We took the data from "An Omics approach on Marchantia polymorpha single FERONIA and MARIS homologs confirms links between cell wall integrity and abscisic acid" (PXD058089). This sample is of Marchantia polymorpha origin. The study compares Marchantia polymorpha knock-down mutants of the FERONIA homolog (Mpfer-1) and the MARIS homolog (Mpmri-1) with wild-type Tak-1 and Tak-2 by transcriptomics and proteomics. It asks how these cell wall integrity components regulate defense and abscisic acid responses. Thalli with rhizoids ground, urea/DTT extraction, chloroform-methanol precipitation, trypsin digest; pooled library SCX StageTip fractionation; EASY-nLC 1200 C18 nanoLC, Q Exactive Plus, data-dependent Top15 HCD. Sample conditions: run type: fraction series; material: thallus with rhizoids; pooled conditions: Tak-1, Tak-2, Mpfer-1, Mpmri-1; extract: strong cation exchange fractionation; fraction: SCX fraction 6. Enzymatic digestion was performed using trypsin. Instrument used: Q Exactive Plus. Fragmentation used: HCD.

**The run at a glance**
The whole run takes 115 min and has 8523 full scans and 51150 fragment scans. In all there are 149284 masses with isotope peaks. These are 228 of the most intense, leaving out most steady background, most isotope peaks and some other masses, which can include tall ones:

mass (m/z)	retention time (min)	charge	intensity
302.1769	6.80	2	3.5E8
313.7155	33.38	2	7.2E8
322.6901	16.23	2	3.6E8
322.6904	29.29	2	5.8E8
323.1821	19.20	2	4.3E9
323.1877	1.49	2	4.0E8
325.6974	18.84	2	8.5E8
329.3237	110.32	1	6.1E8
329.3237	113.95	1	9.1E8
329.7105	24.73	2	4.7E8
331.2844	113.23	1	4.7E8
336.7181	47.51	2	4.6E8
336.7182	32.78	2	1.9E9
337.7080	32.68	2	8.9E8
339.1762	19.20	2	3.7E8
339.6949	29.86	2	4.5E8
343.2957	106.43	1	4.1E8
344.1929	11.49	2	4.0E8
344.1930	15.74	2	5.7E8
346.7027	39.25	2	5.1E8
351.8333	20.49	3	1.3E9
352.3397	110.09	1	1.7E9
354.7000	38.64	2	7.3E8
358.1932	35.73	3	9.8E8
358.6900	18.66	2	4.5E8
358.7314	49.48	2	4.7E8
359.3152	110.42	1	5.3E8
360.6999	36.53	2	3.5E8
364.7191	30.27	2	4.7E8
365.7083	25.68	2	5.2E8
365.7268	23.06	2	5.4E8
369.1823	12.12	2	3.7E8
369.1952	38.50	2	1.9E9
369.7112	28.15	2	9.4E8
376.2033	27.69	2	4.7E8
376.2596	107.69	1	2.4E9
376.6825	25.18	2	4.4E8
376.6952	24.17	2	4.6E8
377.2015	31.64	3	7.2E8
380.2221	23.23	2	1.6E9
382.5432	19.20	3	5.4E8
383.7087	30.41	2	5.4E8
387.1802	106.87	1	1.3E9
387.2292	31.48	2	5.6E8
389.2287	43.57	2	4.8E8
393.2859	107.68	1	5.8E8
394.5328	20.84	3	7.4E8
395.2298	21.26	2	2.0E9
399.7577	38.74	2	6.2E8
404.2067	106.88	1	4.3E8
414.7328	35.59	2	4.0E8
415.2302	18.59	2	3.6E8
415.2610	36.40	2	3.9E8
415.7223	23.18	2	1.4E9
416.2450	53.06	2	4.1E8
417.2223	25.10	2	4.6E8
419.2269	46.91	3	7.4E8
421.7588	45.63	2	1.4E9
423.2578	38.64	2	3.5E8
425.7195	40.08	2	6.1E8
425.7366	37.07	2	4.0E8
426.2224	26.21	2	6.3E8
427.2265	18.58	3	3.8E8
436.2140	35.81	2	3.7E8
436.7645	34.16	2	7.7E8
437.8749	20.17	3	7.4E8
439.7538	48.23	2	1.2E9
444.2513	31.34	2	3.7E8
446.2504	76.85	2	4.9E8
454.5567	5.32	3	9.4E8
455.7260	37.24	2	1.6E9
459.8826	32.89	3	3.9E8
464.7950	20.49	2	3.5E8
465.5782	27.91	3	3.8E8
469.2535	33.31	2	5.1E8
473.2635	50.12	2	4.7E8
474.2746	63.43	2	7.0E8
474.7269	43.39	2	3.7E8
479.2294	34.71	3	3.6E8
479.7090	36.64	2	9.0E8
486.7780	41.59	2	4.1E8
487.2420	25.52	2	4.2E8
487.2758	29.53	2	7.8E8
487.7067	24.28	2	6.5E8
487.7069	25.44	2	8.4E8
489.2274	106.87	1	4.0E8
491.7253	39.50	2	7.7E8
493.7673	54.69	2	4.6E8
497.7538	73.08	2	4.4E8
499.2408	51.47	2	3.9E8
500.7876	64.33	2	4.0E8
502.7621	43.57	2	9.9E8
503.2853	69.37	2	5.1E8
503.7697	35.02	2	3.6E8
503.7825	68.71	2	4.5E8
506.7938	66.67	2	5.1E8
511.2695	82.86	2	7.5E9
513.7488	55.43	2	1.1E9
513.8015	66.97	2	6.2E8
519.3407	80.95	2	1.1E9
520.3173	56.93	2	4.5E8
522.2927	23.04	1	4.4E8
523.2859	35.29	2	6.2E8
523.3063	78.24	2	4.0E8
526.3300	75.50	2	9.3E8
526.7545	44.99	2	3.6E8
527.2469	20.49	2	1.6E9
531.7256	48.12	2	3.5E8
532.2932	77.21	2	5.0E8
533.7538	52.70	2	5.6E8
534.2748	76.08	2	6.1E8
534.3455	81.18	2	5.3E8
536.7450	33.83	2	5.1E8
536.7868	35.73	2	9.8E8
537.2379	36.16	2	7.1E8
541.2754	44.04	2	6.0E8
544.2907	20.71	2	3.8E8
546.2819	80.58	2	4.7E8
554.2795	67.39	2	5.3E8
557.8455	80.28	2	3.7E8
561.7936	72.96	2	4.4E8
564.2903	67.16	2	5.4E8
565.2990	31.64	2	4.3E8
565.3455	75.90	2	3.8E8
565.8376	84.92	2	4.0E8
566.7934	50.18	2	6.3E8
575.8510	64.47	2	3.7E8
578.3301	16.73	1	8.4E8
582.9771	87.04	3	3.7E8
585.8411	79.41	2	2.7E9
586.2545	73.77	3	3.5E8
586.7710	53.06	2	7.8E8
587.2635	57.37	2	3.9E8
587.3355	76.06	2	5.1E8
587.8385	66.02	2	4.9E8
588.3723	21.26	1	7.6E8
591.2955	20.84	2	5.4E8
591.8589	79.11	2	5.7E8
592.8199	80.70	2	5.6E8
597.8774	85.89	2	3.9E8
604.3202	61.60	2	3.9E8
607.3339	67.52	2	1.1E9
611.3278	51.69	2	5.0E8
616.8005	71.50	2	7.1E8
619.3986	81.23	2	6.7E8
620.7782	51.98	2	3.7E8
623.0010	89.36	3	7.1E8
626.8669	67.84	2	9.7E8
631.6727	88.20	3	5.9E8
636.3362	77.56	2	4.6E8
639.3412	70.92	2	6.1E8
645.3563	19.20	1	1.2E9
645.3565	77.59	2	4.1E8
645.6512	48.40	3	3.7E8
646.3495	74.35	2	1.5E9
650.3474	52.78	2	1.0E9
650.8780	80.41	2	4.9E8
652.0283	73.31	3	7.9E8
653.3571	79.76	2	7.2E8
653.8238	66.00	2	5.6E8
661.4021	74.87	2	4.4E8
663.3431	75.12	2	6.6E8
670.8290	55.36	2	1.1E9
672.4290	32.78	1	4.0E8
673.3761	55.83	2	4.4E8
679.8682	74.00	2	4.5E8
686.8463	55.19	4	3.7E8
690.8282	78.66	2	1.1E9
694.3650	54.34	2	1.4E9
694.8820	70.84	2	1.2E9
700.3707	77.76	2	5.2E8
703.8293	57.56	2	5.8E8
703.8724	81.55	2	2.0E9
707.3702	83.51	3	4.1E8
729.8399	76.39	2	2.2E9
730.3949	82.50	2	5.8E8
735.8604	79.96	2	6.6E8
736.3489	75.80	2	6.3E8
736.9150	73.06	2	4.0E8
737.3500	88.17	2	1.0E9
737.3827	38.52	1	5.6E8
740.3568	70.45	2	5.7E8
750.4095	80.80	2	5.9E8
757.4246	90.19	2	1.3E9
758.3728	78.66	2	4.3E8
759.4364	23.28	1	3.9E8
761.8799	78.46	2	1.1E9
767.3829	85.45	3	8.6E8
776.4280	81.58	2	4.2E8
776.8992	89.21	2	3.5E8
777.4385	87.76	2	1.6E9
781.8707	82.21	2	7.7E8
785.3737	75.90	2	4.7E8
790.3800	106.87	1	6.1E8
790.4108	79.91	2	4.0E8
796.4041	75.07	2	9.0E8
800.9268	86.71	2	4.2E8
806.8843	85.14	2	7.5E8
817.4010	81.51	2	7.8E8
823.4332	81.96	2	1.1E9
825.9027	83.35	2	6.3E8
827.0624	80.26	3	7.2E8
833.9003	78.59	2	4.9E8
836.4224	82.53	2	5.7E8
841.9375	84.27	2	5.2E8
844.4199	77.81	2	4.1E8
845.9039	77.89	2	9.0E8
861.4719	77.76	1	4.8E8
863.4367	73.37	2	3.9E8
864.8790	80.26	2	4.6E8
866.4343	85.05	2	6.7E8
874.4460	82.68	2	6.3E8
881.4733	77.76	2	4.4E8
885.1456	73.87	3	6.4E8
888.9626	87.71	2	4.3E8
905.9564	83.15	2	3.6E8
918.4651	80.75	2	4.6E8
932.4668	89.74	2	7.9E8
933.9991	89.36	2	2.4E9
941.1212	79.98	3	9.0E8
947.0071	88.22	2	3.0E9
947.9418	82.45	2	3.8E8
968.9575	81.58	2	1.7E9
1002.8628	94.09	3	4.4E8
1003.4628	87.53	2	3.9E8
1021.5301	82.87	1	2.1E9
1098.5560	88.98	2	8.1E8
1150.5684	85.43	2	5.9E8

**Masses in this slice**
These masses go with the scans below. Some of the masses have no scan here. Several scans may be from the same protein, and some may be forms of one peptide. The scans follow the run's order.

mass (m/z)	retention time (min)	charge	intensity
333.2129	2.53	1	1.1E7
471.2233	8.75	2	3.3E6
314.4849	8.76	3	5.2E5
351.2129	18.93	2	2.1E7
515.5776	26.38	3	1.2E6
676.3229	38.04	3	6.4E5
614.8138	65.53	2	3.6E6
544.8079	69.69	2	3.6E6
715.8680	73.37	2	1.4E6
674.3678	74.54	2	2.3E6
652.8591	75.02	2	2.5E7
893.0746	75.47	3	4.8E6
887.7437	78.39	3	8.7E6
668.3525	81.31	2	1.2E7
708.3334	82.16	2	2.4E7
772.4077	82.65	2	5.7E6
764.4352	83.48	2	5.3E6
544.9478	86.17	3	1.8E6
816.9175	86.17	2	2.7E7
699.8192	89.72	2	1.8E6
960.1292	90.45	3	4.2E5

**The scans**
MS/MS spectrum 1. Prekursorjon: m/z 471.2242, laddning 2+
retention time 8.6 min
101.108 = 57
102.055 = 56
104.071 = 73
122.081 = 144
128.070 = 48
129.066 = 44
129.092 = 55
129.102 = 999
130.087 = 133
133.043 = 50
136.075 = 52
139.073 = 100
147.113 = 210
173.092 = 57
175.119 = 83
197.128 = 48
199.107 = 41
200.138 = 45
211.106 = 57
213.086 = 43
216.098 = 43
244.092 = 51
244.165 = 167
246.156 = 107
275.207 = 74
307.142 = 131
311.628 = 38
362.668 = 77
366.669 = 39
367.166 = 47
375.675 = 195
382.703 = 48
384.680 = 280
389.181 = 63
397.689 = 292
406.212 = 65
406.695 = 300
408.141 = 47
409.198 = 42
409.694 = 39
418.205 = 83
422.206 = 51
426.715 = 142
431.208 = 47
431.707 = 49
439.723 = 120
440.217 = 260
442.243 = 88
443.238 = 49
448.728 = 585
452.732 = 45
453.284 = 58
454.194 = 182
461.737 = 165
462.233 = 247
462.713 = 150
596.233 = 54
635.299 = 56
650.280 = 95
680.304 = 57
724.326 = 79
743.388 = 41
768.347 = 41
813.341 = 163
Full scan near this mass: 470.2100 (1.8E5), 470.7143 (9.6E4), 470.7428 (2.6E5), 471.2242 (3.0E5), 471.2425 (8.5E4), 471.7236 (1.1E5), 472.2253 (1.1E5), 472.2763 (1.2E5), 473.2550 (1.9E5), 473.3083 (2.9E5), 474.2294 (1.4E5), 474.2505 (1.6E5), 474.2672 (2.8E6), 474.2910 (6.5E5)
Best candidate: KYEDVC[Carbamidomethyl]K
Reliability: 95%
Protein: Extradiol ring-cleavage dioxygenase class III enzyme subunit B domain-containing protein (AXG93_4273s1240, A0A176VEQ1)
Ions assigned:
a(1)	101.108
Imm-E	102.055
y(1)-H2O	129.102
y(1)-NH3	130.087
Imm-C(cam)	133.043
Imm-Y	136.075
y(1)	147.113
y(2)	307.142
y(3)-NH3	389.181
y(3)	406.212
p-NH3++	462.713
b(5)	635.299
y(5)	650.280
y(6)	813.341

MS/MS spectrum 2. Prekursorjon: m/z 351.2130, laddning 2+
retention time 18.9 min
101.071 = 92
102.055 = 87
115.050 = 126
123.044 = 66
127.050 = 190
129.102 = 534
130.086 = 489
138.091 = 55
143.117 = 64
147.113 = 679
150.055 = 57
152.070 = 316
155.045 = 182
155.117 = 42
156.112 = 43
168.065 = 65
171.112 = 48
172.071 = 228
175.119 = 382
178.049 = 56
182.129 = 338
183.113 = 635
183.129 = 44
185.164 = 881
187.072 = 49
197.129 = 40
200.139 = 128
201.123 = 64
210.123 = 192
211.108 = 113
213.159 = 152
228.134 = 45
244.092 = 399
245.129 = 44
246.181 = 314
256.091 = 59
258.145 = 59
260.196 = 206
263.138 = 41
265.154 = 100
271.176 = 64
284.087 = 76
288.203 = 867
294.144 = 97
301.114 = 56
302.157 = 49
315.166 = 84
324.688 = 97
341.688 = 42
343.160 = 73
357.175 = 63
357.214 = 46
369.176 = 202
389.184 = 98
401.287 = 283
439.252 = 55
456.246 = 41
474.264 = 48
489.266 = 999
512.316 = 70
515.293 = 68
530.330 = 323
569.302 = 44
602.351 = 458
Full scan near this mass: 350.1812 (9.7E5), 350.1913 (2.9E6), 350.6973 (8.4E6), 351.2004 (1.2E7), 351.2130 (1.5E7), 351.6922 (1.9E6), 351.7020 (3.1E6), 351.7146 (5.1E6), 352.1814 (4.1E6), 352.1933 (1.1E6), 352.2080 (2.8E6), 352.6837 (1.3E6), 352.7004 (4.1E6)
Best candidate: VLGGEVK
Reliability: 45%
Other possibilities: none of these - 55%
Protein: GMP synthase [glutamine-hydrolyzing] (AXG93_1200s1670, A0A176WLP6), if the peptide is right
Ions assigned:
Imm-E	102.055
y(1)-H2O	129.102
y(1)-NH3	130.086
y(1)	147.113
a(2)	185.164
b(2)	213.159
internal-LGG	228.134
internal-GGE	244.092
y(2)	246.181
internal-GGEV	343.160
internal-LGGE	357.175
y(3)-H2O	357.214
b(5)	456.246
y(5)	489.266
y(6)	602.351

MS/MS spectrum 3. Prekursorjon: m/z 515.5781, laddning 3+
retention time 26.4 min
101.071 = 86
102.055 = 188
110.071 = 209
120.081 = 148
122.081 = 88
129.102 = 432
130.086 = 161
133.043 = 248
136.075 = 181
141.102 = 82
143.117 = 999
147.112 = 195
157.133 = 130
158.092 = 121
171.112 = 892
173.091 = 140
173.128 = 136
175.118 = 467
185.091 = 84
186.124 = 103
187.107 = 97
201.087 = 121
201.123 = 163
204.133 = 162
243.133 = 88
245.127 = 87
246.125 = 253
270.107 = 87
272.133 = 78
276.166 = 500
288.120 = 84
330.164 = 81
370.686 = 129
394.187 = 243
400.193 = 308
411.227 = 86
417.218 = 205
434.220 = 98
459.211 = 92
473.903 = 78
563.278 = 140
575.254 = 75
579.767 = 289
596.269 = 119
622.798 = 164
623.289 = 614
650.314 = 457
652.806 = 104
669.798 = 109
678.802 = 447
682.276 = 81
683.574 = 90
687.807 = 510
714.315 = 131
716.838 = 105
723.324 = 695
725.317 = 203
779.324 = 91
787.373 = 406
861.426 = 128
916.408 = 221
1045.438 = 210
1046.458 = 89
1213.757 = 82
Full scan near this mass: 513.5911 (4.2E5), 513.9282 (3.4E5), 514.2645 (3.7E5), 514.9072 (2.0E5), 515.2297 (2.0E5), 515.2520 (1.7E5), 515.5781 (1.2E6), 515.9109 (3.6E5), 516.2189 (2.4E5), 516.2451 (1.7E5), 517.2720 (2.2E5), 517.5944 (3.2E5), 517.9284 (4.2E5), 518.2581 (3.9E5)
Best candidate: VAESLEEHSSAETR
Reliability: 99%
Protein: Succinate dehydrogenase assembly factor 2, mitochondrial (Mp_3g04930, A0AAF6AXI8)
Ions assigned:
Imm-E	102.055
Imm-H	110.071
a(2)	143.117
y(1)-NH3	158.092
b(2)	171.112
internal-AE-CO	173.091
internal-SL-CO	173.128
y(1)	175.118
internal-AE	201.087
internal-SL	201.123
internal-LE	243.133
internal-AES-H2O	270.107
y(2)	276.166
internal-AES	288.120
internal-ESL	330.164
y(7)++	394.187
y(4)-NH3	459.211
y(5)	563.278
y(10)++	579.767
y(11)++	623.289
y(6)	650.314
y(12)-H2O++	678.802
y(12)++	687.807
y(13)-H2O++	714.315
y(13)++	723.324
y(7)	787.373
y(8)	916.408
y(9)	1045.438

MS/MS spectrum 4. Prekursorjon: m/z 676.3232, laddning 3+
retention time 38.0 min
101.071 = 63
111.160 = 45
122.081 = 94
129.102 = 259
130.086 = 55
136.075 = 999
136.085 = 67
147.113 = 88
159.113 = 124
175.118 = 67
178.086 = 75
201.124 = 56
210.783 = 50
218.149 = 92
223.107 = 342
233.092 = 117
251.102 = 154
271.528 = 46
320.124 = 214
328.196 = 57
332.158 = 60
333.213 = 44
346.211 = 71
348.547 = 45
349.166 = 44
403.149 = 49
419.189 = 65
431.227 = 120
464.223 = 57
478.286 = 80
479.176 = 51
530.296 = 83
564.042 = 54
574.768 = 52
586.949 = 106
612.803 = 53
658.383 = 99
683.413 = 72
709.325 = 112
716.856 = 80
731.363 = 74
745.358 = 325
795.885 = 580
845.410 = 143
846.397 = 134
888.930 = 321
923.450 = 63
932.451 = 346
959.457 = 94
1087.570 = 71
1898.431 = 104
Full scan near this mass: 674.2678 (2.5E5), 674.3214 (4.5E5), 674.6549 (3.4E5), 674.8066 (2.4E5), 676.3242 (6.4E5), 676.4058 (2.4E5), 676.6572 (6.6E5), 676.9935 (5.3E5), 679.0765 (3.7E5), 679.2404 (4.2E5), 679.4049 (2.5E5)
Best candidate: YSSVTGSEEKLDQQEQAK
Reliability: 99%
Protein: Amino acid transporter transmembrane domain-containing protein (AXG93_2891s1670, A0A176WM71)
Ions assigned:
Imm-Q	101.071
y(1)-H2O	129.102
y(1)-NH3	130.086
Imm-Y	136.075
y(1)	147.113
y(2)-NH3	201.124
y(2)	218.149
a(2)	223.107
b(2)-H2O	233.092
b(2)	251.102
b(3)-H2O	320.124
y(3)-H2O	328.196
y(3)	346.211
b(4)-H2O	419.189
y(12)++	716.856
y(6)	731.363
y(13)++	745.358
y(14)++	795.885
y(15)++	845.410
y(7)	846.397
y(16)++	888.930
y(17)-H2O++	923.450
y(17)++	932.451
y(9)	1087.570

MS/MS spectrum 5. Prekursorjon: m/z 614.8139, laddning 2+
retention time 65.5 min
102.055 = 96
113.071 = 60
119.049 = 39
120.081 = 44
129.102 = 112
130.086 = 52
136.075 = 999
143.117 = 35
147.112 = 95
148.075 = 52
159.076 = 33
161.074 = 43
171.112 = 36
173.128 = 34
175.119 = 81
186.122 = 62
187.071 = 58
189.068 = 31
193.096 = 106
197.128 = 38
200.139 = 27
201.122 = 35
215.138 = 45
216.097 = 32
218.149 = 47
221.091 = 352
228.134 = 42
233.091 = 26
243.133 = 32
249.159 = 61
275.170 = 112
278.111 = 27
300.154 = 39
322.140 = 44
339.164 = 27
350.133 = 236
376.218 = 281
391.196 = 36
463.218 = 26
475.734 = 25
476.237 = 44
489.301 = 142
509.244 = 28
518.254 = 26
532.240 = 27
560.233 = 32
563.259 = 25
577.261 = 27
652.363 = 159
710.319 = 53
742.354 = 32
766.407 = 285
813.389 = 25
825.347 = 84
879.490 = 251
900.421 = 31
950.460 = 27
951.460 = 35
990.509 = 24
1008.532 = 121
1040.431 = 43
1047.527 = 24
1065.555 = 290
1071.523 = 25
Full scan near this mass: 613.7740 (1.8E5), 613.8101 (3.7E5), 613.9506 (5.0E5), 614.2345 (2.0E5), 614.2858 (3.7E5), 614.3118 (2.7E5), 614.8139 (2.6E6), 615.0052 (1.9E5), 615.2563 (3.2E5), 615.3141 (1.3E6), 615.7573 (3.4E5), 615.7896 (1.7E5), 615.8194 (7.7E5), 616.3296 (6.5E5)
Best candidate: YGELNYITGAK
Reliability: 99%
Protein: Amidase domain-containing protein (AXG93_3256s1090, A0A176VIX6)
Ions assigned:
Imm-E	102.055
y(1)-H2O	129.102
y(1)-NH3	130.086
Imm-Y	136.075
y(1)	147.112
internal-TG	159.076
internal-GE	187.071
a(2)	193.096
internal-IT-H2O	197.128
y(2)-H2O	200.139
y(2)-NH3	201.122
internal-IT	215.138
y(2)	218.149
b(2)	221.091
internal-LN	228.134
internal-EL	243.133
y(3)	275.170
internal-NY	278.111
internal-GEL	300.154
a(3)	322.140
b(3)	350.133
y(4)	376.218
internal-LNY	391.196
b(4)	463.218
y(5)	489.301
b(5)-NH3	560.233
b(5)	577.261
y(6)	652.363
y(7)	766.407
y(8)	879.490
y(9)	1008.532
y(10)	1065.555

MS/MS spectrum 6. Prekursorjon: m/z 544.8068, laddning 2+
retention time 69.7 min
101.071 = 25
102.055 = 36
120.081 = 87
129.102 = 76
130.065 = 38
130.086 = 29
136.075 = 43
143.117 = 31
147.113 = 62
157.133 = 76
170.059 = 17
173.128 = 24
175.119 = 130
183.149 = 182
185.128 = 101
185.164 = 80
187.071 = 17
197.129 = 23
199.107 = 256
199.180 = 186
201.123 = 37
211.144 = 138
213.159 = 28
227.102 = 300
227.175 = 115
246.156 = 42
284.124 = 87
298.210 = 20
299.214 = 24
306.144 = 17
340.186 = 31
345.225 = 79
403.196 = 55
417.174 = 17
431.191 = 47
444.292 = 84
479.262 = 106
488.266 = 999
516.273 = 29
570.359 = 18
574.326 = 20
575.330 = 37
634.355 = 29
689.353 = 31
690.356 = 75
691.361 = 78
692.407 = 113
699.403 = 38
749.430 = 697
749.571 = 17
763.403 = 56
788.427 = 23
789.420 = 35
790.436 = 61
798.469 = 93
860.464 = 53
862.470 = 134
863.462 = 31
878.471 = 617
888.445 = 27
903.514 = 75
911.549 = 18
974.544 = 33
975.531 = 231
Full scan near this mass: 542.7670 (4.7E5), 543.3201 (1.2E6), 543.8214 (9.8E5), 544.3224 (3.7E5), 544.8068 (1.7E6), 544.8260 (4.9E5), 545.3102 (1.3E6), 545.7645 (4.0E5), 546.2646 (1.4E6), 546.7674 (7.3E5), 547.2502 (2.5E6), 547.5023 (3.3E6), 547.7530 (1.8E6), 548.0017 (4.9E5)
Best candidate: LPEGFTVVAR
Reliability: 99%
Protein: GMP synthase [glutamine-hydrolyzing] (AXG93_1200s1670, A0A176WLP6)
Ions assigned:
Imm-E	102.055
Imm-F	120.081
internal-TV-CO	173.128
y(1)	175.119
a(2)	183.149
internal-EG	187.071
internal-PE-CO	199.107
internal-TV	201.123
b(2)	211.144
internal-PE	227.102
y(2)	246.156
internal-PEG	284.124
internal-GFT	306.144
b(3)	340.186
y(3)	345.225
internal-PEGF	431.191
y(4)	444.292
y(9)-H2O++	479.262
y(9)++	488.266
y(6)	692.407
y(7)	749.430
y(8)-H2O	860.464
y(8)	878.471
y(9)	975.531
Probably mixed in: LALVDANLTR (2+, m/z 543.32): b(2) 185.128, b(3) 298.210, y(5) 574.326, y(6) 689.353, y(7) 788.427

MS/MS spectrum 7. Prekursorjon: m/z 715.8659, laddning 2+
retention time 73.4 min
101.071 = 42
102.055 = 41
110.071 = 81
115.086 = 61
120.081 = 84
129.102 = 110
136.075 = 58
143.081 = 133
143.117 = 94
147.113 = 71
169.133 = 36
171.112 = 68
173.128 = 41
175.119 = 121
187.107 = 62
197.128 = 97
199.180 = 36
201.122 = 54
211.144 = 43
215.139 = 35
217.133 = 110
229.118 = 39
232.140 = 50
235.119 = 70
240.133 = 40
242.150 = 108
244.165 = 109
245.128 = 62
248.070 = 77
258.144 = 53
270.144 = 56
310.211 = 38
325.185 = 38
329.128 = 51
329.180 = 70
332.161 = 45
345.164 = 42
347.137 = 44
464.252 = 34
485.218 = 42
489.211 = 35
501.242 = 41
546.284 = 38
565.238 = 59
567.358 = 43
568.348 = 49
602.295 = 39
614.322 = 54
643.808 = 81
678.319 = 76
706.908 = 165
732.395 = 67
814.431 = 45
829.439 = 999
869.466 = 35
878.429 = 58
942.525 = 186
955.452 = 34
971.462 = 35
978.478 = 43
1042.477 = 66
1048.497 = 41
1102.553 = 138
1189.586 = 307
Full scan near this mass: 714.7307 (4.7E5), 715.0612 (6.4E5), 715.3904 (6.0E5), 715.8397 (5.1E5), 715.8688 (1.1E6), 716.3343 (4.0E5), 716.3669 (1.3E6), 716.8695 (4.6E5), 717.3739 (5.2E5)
Best candidate: AAVSC[Carbamidomethyl]LPSVELER
Reliability: 99%
Protein: Amidase domain-containing protein (AXG93_3256s1090, A0A176VIX6)
Ions assigned:
Imm-E	102.055
a(2)	115.086
b(2)	143.081
internal-AV-CO	143.117
internal-AV	171.112
y(1)	175.119
internal-VS	187.107
internal-VE-CO	201.122
internal-LP	211.144
internal-VE	229.118
internal-AVS-H2O	240.133
b(3)	242.150
internal-SC[Carbamidomethyl]	248.070
internal-AVS	258.144
internal-VSC[Carbamidomethyl]-H2O	329.128
b(4)	329.180
internal-VSC[Carbamidomethyl]	347.137
b(5)	489.211
y(4)	546.284
b(6)	602.295
y(7)	829.439
y(8)	942.525
y(9)	1102.553
y(10)	1189.586

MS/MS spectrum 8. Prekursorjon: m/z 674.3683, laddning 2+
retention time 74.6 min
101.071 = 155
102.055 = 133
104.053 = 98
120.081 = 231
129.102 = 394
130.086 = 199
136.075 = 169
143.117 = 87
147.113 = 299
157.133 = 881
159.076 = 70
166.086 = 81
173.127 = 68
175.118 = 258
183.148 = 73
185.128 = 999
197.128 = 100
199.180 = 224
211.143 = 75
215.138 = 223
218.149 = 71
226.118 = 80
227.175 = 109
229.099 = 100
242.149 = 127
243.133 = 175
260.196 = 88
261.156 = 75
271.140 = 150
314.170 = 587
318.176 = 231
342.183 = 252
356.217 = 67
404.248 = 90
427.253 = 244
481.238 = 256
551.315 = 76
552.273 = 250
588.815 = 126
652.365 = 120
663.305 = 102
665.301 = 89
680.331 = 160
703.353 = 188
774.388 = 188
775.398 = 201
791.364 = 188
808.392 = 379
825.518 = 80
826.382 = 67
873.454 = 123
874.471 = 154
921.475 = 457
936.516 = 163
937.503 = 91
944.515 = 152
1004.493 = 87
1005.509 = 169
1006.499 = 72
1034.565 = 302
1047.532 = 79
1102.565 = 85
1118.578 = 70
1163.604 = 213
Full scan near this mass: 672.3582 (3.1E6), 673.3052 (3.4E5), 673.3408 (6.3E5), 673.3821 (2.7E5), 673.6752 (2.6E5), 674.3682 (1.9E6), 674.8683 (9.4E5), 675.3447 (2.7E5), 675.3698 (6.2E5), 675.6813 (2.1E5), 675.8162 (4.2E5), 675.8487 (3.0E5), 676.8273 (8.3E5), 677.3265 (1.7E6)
Best candidate: ALELLQQAYGNK
Reliability: 99%
Protein: Amidase domain-containing protein (AXG93_3256s1090, A0A176VIX6)
Ions assigned:
Imm-Q	101.071
Imm-E	102.055
y(1)-H2O	129.102
y(1)-NH3	130.086
Imm-Y	136.075
y(1)	147.113
a(2)	157.133
b(2)	185.128
internal-LL-CO	199.180
internal-LE-CO	215.138
internal-LL	227.175
internal-LQ	242.149
internal-LE	243.133
y(2)	261.156
b(3)	314.170
y(3)	318.176
internal-LEL	356.217
b(4)	427.253
y(4)	481.238
y(5)	552.273
y(6)-NH3	663.305
y(6)	680.331
y(7)-NH3	791.364
y(7)	808.392
y(8)	921.475
y(9)	1034.565
y(10)	1163.604

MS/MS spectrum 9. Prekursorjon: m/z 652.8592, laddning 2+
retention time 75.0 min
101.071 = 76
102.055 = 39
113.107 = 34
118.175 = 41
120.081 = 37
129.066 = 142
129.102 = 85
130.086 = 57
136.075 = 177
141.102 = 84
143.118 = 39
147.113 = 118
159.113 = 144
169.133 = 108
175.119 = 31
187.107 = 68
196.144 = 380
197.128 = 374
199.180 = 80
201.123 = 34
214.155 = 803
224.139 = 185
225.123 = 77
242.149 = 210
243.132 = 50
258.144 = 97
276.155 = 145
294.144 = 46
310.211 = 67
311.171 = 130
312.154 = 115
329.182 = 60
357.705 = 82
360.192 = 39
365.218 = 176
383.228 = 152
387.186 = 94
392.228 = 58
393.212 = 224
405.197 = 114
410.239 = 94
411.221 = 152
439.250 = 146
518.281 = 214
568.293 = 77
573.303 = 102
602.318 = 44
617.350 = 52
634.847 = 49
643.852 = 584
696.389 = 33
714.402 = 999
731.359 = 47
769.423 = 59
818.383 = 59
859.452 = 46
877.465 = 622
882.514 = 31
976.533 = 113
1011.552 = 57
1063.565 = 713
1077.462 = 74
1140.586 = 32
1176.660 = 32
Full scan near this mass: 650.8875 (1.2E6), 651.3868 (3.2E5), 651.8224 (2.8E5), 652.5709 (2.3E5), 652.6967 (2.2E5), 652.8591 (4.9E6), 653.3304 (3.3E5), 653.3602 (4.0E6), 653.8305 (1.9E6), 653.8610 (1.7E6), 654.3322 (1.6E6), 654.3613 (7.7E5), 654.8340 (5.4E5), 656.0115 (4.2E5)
Best candidate: QISVYPVLEEK
Reliability: 99%
Protein: Large ribosomal subunit protein bL27c (Mp_5g06170, A0AAF6BFH2)
Ions assigned:
a(1)	101.071
Imm-E	102.055
y(1)-H2O	129.102
y(1)-NH3	130.086
Imm-Y	136.075
y(1)	147.113
internal-SV-CO	159.113
internal-PV-CO	169.133
internal-SV	187.107
internal-PV	197.128
internal-IS	201.123
a(2)	214.155
b(2)-H2O	224.139
b(2)-NH3	225.123
b(2)	242.149
internal-LE	243.132
y(2)-H2O	258.144
y(2)	276.155
internal-PVL	310.211
b(3)-H2O	311.171
b(3)-NH3	312.154
b(3)	329.182
y(6)++	357.705
internal-VYP	360.192
y(3)-H2O	387.186
y(3)	405.197
b(4)-H2O	410.239
b(4)-NH3	411.221
y(4)	518.281
internal-PVLEE	568.293
b(5)-H2O	573.303
y(5)	617.350
p-H2O++	643.852
y(6)-H2O	696.389
y(6)	714.402
b(7)-H2O	769.423
y(7)-H2O	859.452
y(7)	877.465
b(8)-H2O	882.514
y(8)	976.533
b(9)-H2O	1011.552
y(9)	1063.565
b(10)-H2O	1140.586
y(10)	1176.660

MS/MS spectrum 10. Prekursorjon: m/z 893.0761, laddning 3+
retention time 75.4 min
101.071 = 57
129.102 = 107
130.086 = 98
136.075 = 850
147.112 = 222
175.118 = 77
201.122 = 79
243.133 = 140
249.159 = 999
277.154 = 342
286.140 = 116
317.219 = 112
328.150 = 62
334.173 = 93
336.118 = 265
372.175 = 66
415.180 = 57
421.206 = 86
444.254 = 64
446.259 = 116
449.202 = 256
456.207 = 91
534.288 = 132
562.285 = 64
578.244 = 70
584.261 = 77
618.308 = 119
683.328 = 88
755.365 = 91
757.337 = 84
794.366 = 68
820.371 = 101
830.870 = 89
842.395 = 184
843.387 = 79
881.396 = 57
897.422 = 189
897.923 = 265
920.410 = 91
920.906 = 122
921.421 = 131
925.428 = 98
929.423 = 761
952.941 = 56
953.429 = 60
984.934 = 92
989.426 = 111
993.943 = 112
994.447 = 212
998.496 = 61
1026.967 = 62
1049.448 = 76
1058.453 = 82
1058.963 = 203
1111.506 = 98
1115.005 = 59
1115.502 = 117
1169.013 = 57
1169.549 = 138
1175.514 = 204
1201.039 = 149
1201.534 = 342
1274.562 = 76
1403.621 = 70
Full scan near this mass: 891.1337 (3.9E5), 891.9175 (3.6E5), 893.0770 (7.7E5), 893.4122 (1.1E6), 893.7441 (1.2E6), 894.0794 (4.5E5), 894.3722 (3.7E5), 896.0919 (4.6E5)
Best candidate: LYGDLEEPTEQQVWM[Oxidation]SHGDEAVK
Reliability: 99%
Protein: GMP synthase [glutamine-hydrolyzing] (AXG93_1200s1670, A0A176WLP6)
Ions assigned:
Imm-Q	101.071
y(1)-H2O	129.102
y(1)-NH3	130.086
Imm-Y	136.075
y(1)	147.112
internal-LE	243.133
a(2)	249.159
b(2)	277.154
internal-GDL	286.140
y(3)	317.219
internal-EPT	328.150
b(3)	334.173
internal-YGD	336.118
internal-LEE	372.175
internal-GDLE	415.180
a(4)	421.206
y(4)	446.259
b(4)	449.202
internal-PTEQ	456.207
a(5)	534.288
b(5)	562.285
y(6)	618.308
y(7)	755.365
y(13)-NH3++	757.337
b(7)	820.371
y(8)	842.395
y(16)-CH4SO++	897.422
y(16)-CH4SO++ 13C	897.923
y(16)-H2O++	920.410
y(16)-NH3++	920.906
y(16)++	929.423
y(17)-H2O++	984.934
y(9)	989.426
y(17)++	993.943
y(17)++ 13C	994.447
y(18)-H2O++	1049.448
b(18)++	1058.963
y(10)-CH4SO	1111.506
y(19)++	1115.005
y(19)++ 13C	1115.502
y(10)	1175.514
y(21)++	1201.039
y(21)++ 13C	1201.534
b(12)	1403.621

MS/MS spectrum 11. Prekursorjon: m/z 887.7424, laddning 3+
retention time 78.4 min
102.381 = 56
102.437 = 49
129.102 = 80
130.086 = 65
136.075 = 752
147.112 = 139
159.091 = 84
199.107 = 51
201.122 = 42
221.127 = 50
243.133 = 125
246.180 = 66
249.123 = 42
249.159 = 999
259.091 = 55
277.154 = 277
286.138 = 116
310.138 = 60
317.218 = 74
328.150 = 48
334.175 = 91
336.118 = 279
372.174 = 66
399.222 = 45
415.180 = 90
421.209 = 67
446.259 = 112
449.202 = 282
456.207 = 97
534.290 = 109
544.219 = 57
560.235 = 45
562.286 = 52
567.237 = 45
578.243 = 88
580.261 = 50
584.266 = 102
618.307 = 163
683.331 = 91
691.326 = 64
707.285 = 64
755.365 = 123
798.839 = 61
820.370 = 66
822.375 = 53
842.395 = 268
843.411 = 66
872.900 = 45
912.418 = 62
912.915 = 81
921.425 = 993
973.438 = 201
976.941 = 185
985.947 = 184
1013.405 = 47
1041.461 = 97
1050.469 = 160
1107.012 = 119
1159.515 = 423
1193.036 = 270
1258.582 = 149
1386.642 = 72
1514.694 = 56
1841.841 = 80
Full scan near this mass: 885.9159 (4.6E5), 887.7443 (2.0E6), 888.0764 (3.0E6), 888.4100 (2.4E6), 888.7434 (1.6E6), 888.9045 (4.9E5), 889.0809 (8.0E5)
Relative to scan 10, the neutral mass is about 16.00 Da lighter. Shared peaks include that scan's b(5), b(7), y(1), y(3), y(4), y(6), y(7) and y(8). Moved by the same mass, divided by the ion's charge: scan 10's y(9) to 973.438, y(10) to 1159.515, y(16)++ to 921.425, y(17)++ to 985.947, y(19)++ to 1107.012.
Best candidate: LYGDLEEPTEQQVWMSHGDEAVK
Reliability: 99%
Protein: GMP synthase [glutamine-hydrolyzing] (AXG93_1200s1670, A0A176WLP6)
Ions assigned:
y(1)-H2O	129.102
y(1)-NH3	130.086
Imm-Y	136.075
y(1)	147.112
Imm-W	159.091
internal-PT	199.107
internal-LE	243.133
y(2)	246.180
a(2)	249.159
internal-EE	259.091
b(2)	277.154
internal-GDL	286.138
internal-EPT-H2O	310.138
y(3)	317.218
internal-EPT	328.150
b(3)	334.175
internal-YGD	336.118
internal-LEE	372.174
internal-GDLE	415.180
a(4)	421.209
y(4)	446.259
b(4)	449.202
internal-PTEQ	456.207
a(5)	534.290
b(5)	562.286
y(10)++	580.261
internal-PTEQQ	584.266
y(6)	618.307
internal-PTEQQV	683.331
b(6)	691.326
y(7)	755.365
b(7)	820.370
y(14)++	822.375
y(8)	842.395
y(15)++	872.900
y(16)-H2O++	912.418
y(16)-NH3++	912.915
y(16)++	921.425
y(9)	973.438
y(17)-H2O++	976.941
y(17)++	985.947
y(18)-H2O++	1041.461
y(18)++	1050.469
y(19)++	1107.012
y(10)	1159.515
y(21)++	1193.036
y(11)	1258.582
y(12)	1386.642
y(13)	1514.694
y(16)	1841.841

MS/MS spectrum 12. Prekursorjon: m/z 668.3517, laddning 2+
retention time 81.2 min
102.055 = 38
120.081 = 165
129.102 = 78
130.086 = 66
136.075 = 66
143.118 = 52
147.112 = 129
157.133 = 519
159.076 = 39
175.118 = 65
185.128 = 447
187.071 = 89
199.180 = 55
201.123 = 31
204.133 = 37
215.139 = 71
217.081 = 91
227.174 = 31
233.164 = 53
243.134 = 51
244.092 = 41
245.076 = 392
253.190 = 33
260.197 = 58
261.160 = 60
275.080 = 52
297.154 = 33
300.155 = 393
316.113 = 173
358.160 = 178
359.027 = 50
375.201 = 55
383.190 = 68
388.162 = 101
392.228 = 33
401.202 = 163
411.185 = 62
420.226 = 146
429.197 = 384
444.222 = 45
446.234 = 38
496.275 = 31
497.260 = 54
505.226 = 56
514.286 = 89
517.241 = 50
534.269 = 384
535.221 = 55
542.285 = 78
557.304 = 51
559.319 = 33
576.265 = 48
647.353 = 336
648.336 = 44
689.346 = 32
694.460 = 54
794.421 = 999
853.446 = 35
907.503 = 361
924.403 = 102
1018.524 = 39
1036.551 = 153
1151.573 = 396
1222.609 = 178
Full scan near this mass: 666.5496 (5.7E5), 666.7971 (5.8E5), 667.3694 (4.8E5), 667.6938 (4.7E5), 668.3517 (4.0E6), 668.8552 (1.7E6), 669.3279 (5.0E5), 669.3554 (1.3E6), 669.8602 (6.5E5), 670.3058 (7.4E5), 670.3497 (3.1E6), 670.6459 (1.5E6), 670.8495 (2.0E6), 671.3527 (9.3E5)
Best candidate: LADEIFINC[Carbamidomethyl]IK
Reliability: 99%
Protein: GMP synthase [glutamine-hydrolyzing] (AXG93_1200s1670, A0A176WLP6)
Ions assigned:
Imm-E	102.055
Imm-F	120.081
y(1)-H2O	129.102
y(1)-NH3	130.086
y(1)	147.112
a(2)	157.133
internal-AD-CO	159.076
b(2)	185.128
internal-AD	187.071
internal-EI-CO	215.139
internal-DE-CO	217.081
internal-IF-CO	233.164
internal-EI	243.134
internal-DE	245.076
y(2)	260.197
internal-IF	261.160
internal-NC[Carbamidomethyl]	275.080
b(3)	300.155
internal-ADE	316.113
internal-DEI	358.160
internal-FIN	375.201
internal-INC[Carbamidomethyl]	388.162
a(4)	401.202
b(4)-H2O	411.185
y(3)	420.226
b(4)	429.197
internal-DEIF	505.226
a(5)	514.286
y(4)-NH3	517.241
y(4)	534.269
b(5)	542.285
y(5)	647.353
b(6)	689.346
y(6)	794.421
y(7)	907.503
y(8)	1036.551
y(9)	1151.573
y(10)	1222.609

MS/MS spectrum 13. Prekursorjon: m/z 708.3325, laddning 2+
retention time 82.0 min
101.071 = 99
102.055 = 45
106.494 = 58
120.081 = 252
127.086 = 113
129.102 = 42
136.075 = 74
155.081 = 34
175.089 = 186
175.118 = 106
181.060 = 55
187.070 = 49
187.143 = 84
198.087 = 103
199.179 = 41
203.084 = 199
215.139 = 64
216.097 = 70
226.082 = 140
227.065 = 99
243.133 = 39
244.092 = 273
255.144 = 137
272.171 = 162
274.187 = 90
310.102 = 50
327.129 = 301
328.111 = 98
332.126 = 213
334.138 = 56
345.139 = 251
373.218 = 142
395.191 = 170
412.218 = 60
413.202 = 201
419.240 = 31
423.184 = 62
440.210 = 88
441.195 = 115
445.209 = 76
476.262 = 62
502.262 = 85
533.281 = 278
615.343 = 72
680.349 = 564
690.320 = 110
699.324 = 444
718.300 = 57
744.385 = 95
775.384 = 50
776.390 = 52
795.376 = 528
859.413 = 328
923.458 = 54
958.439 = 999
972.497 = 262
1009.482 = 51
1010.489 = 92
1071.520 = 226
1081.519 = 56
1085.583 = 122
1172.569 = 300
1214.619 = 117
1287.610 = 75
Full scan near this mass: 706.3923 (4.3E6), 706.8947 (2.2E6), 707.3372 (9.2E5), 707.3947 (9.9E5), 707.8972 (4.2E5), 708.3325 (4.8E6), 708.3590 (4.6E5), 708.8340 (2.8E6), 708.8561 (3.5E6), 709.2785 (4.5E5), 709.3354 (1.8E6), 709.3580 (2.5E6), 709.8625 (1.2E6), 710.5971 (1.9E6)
Best candidate: QDTIYDFGGFPR
Reliability: 99%
Protein: Extradiol ring-cleavage dioxygenase class III enzyme subunit B domain-containing protein (AXG93_4273s1240, A0A176VEQ1)
Ions assigned:
a(1)	101.071
Imm-F	120.081
Imm-Y	136.075
y(1)	175.118
internal-TI-CO	187.143
internal-TI	215.139
a(2)	216.097
b(2)-H2O	226.082
b(2)-NH3	227.065
b(2)	244.092
y(2)-NH3	255.144
y(2)	272.171
b(3)-H2O	327.129
b(3)-NH3	328.111
b(3)	345.139
y(3)	419.240
b(4)-H2O	440.210
b(4)-NH3	441.195
y(4)	476.262
y(5)	533.281
y(6)	680.349
p-H2O++	699.324
b(6)-H2O	718.300
y(7)	795.376
y(8)	958.439
y(9)	1071.520
y(10)	1172.569

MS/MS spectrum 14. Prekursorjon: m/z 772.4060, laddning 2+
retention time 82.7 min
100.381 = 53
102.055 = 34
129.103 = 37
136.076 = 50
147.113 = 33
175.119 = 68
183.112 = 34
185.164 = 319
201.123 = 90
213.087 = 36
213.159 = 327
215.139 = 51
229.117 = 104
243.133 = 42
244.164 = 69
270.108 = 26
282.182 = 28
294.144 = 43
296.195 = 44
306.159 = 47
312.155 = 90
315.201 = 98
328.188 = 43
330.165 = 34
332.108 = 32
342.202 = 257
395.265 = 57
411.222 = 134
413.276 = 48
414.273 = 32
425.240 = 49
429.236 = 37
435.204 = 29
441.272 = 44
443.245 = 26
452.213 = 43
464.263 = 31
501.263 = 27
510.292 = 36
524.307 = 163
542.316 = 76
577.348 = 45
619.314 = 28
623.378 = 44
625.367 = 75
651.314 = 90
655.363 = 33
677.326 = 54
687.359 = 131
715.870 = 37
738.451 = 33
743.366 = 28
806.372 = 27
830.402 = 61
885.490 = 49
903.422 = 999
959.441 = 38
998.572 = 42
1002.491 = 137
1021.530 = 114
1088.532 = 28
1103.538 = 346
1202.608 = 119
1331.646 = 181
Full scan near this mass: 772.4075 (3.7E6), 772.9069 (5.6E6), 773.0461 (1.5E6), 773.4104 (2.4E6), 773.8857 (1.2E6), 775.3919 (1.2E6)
Best candidate: IVEVTVPEIEEMR
Reliability: 99%
Protein: Amidase domain-containing protein (AXG93_3256s1090, A0A176VIX6)
Ions assigned:
Imm-E	102.055
y(1)	175.119
internal-VT-H2O	183.112
a(2)	185.164
internal-VT	201.123
b(2)	213.159
internal-EI-CO	215.139
internal-VE	229.117
internal-EI	243.133
y(2)	306.159
internal-EVT-H2O	312.155
internal-VEV	328.188
internal-EVT	330.165
b(3)	342.202
a(4)	413.276
internal-VEVT	429.236
y(3)	435.204
b(4)	441.272
y(7)++	452.213
b(5)-H2O	524.307
b(5)	542.316
b(6)-H2O	623.378
y(5)	677.326
y(12)++	715.870
y(6)	806.372
y(7)	903.422
y(8)	1002.491
y(9)	1103.538
y(10)	1202.608
y(11)	1331.646
Probably mixed in: LGIQPIMM[Oxidation]SAGELESGNAGEPAK (3+, m/z 772.71): y(1) 147.113, y(3) 315.201, y(5) 501.263, y(8) 743.366, y(9) 830.402, y(10) 959.441

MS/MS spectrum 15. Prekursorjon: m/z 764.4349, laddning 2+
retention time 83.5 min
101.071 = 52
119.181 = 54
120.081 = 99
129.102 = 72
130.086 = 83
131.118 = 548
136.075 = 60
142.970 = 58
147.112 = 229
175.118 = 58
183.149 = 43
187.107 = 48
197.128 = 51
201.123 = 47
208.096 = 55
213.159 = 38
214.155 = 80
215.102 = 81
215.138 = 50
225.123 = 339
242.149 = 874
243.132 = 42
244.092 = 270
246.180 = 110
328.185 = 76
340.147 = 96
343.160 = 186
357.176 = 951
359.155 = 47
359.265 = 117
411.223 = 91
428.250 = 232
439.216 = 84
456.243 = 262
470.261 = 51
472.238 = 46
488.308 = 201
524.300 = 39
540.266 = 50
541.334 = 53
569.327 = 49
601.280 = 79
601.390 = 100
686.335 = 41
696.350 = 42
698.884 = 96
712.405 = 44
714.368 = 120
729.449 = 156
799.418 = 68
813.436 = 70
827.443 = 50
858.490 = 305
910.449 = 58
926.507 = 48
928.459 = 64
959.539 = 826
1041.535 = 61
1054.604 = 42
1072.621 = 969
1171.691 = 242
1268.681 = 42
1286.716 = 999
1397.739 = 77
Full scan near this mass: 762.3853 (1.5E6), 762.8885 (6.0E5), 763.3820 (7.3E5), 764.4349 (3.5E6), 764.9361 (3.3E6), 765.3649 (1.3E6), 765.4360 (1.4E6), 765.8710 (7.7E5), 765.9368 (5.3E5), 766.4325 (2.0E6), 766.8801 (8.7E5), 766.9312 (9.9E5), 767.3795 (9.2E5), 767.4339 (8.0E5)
Best candidate: LQDVLTEQIELVK
Reliability: 99%
Protein: GMP synthase [glutamine-hydrolyzing] (AXG93_1200s1670, A0A176WLP6)
Ions assigned:
Imm-Q	101.071
y(1)-H2O	129.102
y(1)-NH3	130.086
y(1)	147.112
internal-DV-CO	187.107
internal-LT-H2O	197.128
internal-VL	213.159
a(2)	214.155
internal-DV	215.102
internal-LT	215.138
b(2)-NH3	225.123
b(2)	242.149
internal-IE	243.132
internal-QD	244.092
y(2)	246.180
internal-DVL	328.185
b(3)-NH3	340.147
internal-QDV	343.160
b(3)	357.176
internal-TEQ	359.155
y(3)	359.265
a(4)	428.250
b(4)-NH3	439.216
b(4)	456.243
internal-LTEQ	472.238
y(4)	488.308
a(5)	541.334
b(5)	569.327
y(5)	601.390
y(12)-H2O++	698.884
y(6)	729.449
b(7)	799.418
y(7)	858.490
b(8)-NH3	910.449
y(8)	959.539
y(9)-H2O	1054.604
y(9)	1072.621
y(10)	1171.691
y(11)	1286.716
y(12)-NH3	1397.739

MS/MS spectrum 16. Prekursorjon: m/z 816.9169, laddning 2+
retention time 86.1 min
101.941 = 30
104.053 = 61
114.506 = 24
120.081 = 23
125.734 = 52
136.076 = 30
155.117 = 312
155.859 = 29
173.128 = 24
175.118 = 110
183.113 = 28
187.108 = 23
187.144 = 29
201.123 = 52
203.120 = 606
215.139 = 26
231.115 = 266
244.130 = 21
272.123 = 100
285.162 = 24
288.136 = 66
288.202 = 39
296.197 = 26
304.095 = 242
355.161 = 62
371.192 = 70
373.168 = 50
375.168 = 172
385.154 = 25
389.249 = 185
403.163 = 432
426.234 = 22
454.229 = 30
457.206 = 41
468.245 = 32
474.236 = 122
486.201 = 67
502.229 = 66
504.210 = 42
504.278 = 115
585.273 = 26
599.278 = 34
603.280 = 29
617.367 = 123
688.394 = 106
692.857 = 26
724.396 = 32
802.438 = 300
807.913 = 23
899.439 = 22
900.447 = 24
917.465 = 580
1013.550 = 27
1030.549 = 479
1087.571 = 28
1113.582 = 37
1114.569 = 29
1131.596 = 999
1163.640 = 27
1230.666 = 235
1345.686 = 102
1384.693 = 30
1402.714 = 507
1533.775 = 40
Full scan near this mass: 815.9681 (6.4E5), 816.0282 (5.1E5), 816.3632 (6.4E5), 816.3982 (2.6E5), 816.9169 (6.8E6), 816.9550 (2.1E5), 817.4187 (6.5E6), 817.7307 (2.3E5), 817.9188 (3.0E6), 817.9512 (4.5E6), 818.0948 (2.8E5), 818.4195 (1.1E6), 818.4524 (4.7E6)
Best candidate: VMGDVTLDNALDTLR
Reliability: 99%
Protein: GMP synthase [glutamine-hydrolyzing] (AXG93_1200s1670, A0A176WLP6)
Ions assigned:
Imm-M	104.053
internal-VT-CO	173.128
y(1)	175.118
internal-VT-H2O	183.113
internal-TL-CO	187.144
internal-VT	201.123
a(2)	203.120
internal-TL	215.139
b(2)	231.115
internal-GDV	272.123
b(3)	288.136
y(2)	288.202
internal-MGD	304.095
internal-GDVT	373.168
a(4)	375.168
b(4)-H2O	385.154
y(3)	389.249
b(4)	403.163
a(5)	474.236
b(5)	502.229
y(4)	504.278
b(6)-H2O	585.273
b(6)	603.280
y(6)	688.394
y(13)-H2O++	692.857
y(7)	802.438
p-H2O++	807.913
y(8)-NH3	900.447
y(8)	917.465
y(9)	1030.549
y(10)-H2O	1113.582
y(10)-NH3	1114.569
y(10)	1131.596
y(11)	1230.666
y(12)	1345.686
y(13)-H2O	1384.693
y(13)	1402.714

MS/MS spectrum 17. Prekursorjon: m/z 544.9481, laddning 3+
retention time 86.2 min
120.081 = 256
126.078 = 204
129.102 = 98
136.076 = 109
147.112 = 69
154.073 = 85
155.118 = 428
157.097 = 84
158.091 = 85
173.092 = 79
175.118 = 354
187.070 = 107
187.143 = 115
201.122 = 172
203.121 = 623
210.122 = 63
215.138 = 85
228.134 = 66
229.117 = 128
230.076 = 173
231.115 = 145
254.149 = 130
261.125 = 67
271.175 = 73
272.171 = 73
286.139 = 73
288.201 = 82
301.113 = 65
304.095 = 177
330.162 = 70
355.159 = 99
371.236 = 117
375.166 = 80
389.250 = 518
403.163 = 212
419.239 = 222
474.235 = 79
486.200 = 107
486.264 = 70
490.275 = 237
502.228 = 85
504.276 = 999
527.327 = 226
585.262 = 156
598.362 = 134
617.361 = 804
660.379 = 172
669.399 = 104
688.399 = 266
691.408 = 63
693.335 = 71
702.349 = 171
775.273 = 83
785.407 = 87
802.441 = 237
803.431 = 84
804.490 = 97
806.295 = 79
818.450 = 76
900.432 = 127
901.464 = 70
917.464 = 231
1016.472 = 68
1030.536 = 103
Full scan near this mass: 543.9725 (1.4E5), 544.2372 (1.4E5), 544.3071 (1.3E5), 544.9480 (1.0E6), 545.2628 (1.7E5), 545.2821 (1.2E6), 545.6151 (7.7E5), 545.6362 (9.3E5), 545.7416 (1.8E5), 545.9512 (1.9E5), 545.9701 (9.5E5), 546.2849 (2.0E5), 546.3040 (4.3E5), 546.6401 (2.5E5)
The same neutral mass as scan 16, in a different charge state and at about the same time. Shared peaks include that scan's y(1), y(2), y(3), y(4), y(6), y(7), y(8) and y(9).
Best candidate: VMGDVTLDNALDTLR
Reliability: 99%
Protein: GMP synthase [glutamine-hydrolyzing] (AXG93_1200s1670, A0A176WLP6)
Ions assigned:
y(1)-NH3	158.091
y(1)	175.118
internal-TL-CO	187.143
internal-VT	201.122
a(2)	203.121
internal-TL	215.138
internal-LD	229.117
internal-DN	230.076
b(2)	231.115
y(2)-NH3	271.175
y(2)	288.201
internal-DNA	301.113
internal-MGD	304.095
internal-TLD	330.162
y(3)-H2O	371.236
a(4)	375.166
y(3)	389.250
b(4)	403.163
a(5)	474.235
y(4)-H2O	486.264
b(5)	502.228
y(4)	504.276
b(6)-H2O	585.262
y(5)	617.361
y(6)	688.399
y(13)-NH3++	693.335
y(7)-NH3	785.407
y(7)	802.441
y(8)-NH3	900.432
y(8)	917.464
b(10)	1016.472
y(9)	1030.536
Probably mixed in: ATVIM[Oxidation]LATGTGIAPFR (3+, m/z 545.64): b(2) 173.092, y(3) 419.239, y(4) 490.275, y(6) 660.379, y(8) 818.450

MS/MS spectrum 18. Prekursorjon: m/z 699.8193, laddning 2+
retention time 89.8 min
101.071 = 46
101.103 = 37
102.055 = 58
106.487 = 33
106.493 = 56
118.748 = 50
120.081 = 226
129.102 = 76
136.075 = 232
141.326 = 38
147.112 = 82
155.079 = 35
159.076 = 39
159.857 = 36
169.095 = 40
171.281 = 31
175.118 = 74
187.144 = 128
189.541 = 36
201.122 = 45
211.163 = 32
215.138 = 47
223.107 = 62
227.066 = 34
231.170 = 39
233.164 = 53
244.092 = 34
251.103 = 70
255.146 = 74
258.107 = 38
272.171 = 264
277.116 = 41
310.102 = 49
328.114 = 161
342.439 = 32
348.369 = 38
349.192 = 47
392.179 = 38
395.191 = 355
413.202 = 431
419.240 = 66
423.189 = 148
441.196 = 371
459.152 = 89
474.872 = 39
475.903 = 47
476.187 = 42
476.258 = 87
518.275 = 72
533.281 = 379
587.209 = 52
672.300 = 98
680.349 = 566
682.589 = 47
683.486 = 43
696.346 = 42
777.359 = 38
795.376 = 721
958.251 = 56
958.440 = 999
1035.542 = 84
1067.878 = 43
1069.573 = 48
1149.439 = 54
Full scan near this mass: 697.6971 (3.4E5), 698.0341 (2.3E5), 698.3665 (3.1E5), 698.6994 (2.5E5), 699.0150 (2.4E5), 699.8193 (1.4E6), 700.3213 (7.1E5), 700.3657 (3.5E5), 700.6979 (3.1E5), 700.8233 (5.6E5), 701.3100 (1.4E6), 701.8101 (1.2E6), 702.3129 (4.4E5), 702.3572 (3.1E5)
Against scan 13, this peptide measures about 17.03 Da lighter. The peaks in common include scan 13's y(1), y(2), y(3), y(4), y(5), y(6), y(7) and y(8). Moved by the same mass: scan 13's b(2) to 227.066, b(3) to 328.114.
Best candidate: [Gln->pyro-Glu]-QDTIYDFGGFPR
Reliability: 99%
Protein: Extradiol ring-cleavage dioxygenase class III enzyme subunit B domain-containing protein (AXG93_4273s1240, A0A176VEQ1)
Ions assigned:
Imm-Q	101.071
Imm-F	120.081
Imm-Y	136.075
y(1)	175.118
internal-TI-CO	187.144
internal-TI	215.138
b(2)	227.066
y(2)-NH3	255.146
y(2)	272.171
b(3)-H2O	310.102
b(3)	328.114
internal-IYD	392.179
a(4)	413.202
y(3)	419.240
b(4)-H2O	423.189
b(4)	441.196
y(4)	476.258
y(5)	533.281
y(6)	680.349
y(7)-H2O	777.359
y(7)	795.376
y(8)	958.440

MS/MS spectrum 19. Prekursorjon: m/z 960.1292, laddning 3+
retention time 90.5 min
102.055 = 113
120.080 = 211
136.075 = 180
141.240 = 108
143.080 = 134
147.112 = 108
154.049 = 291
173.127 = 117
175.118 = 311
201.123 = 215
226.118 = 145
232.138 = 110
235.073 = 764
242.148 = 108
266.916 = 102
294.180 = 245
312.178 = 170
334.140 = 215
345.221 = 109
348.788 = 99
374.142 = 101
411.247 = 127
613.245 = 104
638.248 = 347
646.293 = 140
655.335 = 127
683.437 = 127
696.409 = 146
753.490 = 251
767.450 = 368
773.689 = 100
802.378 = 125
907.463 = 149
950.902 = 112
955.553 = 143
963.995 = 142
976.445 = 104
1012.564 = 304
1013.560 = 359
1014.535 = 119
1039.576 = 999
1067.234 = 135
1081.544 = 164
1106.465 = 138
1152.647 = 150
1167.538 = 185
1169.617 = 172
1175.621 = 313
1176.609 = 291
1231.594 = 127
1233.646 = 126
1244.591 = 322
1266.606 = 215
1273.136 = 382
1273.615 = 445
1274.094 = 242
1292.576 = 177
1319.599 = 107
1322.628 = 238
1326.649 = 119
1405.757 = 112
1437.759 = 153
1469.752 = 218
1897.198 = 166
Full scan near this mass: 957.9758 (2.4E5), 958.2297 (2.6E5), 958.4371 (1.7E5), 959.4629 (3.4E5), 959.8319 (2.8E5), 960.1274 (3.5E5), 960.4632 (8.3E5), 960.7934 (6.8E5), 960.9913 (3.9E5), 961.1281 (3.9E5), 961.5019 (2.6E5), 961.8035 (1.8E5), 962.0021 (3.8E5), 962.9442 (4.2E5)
Best candidate: SM[Oxidation]VGPDDYAIC[Carbamidomethyl]ALSGGVDSTVAATIVHR
Reliability: 90%
Protein: GMP synthase [glutamine-hydrolyzing] (AXG93_1200s1670, A0A176WLP6)
Ions assigned:
Imm-Y	136.075
y(1)	175.118
b(2)	235.073
internal-VAA	242.148
y(2)	312.178
b(3)	334.140
y(3)	411.247
y(6)	696.409
y(7)	767.450
y(18)++	907.463
y(19)++	963.995
y(11)	1169.617
y(24)++	1244.591
y(25)++	1273.136
y(26)++	1322.628
y(15)	1469.752

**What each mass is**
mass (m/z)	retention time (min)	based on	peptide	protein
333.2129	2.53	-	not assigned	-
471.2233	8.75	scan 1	KYEDVC[Carbamidomethyl]K	Extradiol ring-cleavage dioxygenase class III enzyme subunit B domain-containing protein (A0A176VEQ1)
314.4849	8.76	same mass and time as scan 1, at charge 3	KYEDVC[Carbamidomethyl]K	Extradiol ring-cleavage dioxygenase class III enzyme subunit B domain-containing protein (A0A176VEQ1)
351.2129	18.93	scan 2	VLGGEVK (only a guess)	GMP synthase [glutamine-hydrolyzing] (A0A176WLP6), if the peptide is right
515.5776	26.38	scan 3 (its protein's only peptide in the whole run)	VAESLEEHSSAETR	Succinate dehydrogenase assembly factor 2, mitochondrial (A0AAF6AXI8) (rests on one peptide)
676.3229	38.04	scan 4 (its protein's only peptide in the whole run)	YSSVTGSEEKLDQQEQAK	Amino acid transporter transmembrane domain-containing protein (A0A176WM71) (rests on one peptide)
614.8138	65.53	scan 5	YGELNYITGAK	Amidase domain-containing protein (A0A176VIX6)
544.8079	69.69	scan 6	LPEGFTVVAR	GMP synthase [glutamine-hydrolyzing] (A0A176WLP6)
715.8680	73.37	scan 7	AAVSC[Carbamidomethyl]LPSVELER	Amidase domain-containing protein (A0A176VIX6)
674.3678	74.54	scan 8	ALELLQQAYGNK	Amidase domain-containing protein (A0A176VIX6)
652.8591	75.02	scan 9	QISVYPVLEEK	Large ribosomal subunit protein bL27c (A0AAF6BFH2)
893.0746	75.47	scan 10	LYGDLEEPTEQQVWM[Oxidation]SHGDEAVK	GMP synthase [glutamine-hydrolyzing] (A0A176WLP6)
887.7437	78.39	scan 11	LYGDLEEPTEQQVWMSHGDEAVK	GMP synthase [glutamine-hydrolyzing] (A0A176WLP6)
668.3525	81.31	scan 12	LADEIFINC[Carbamidomethyl]IK	GMP synthase [glutamine-hydrolyzing] (A0A176WLP6)
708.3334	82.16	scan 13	QDTIYDFGGFPR	Extradiol ring-cleavage dioxygenase class III enzyme subunit B domain-containing protein (A0A176VEQ1)
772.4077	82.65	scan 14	IVEVTVPEIEEMR	Amidase domain-containing protein (A0A176VIX6)
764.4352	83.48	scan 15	LQDVLTEQIELVK	GMP synthase [glutamine-hydrolyzing] (A0A176WLP6)
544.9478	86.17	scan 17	VMGDVTLDNALDTLR	GMP synthase [glutamine-hydrolyzing] (A0A176WLP6)
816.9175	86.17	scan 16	VMGDVTLDNALDTLR	GMP synthase [glutamine-hydrolyzing] (A0A176WLP6)
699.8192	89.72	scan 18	[Gln->pyro-Glu]-QDTIYDFGGFPR	Extradiol ring-cleavage dioxygenase class III enzyme subunit B domain-containing protein (A0A176VEQ1)
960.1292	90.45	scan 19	SM[Oxidation]VGPDDYAIC[Carbamidomethyl]ALSGGVDSTVAATIVHR	GMP synthase [glutamine-hydrolyzing] (A0A176WLP6)

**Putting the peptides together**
- Scans 1, 13 and 18: 2 peptides of Extradiol ring-cleavage dioxygenase class III enzyme subunit B domain-containing protein (AXG93_4273s1240, A0A176VEQ1). These scans cover residues 65-76 and 205-211 of its 271 residues.
- Scans 5, 7, 8 and 14: 4 peptides of Amidase domain-containing protein (AXG93_3256s1090, A0A176VIX6). These scans cover residues 303-315, 609-633 and 722-732 of its 802 residues.
- Scans 6, 10, 11, 12, 15, 16, 17 and 19: 6 peptides of GMP synthase [glutamine-hydrolyzing] (AXG93_1200s1670, A0A176WLP6). These scans cover residues 132-164, 215-255 and 426-451 of its 540 residues. Scan 2 may belong here too.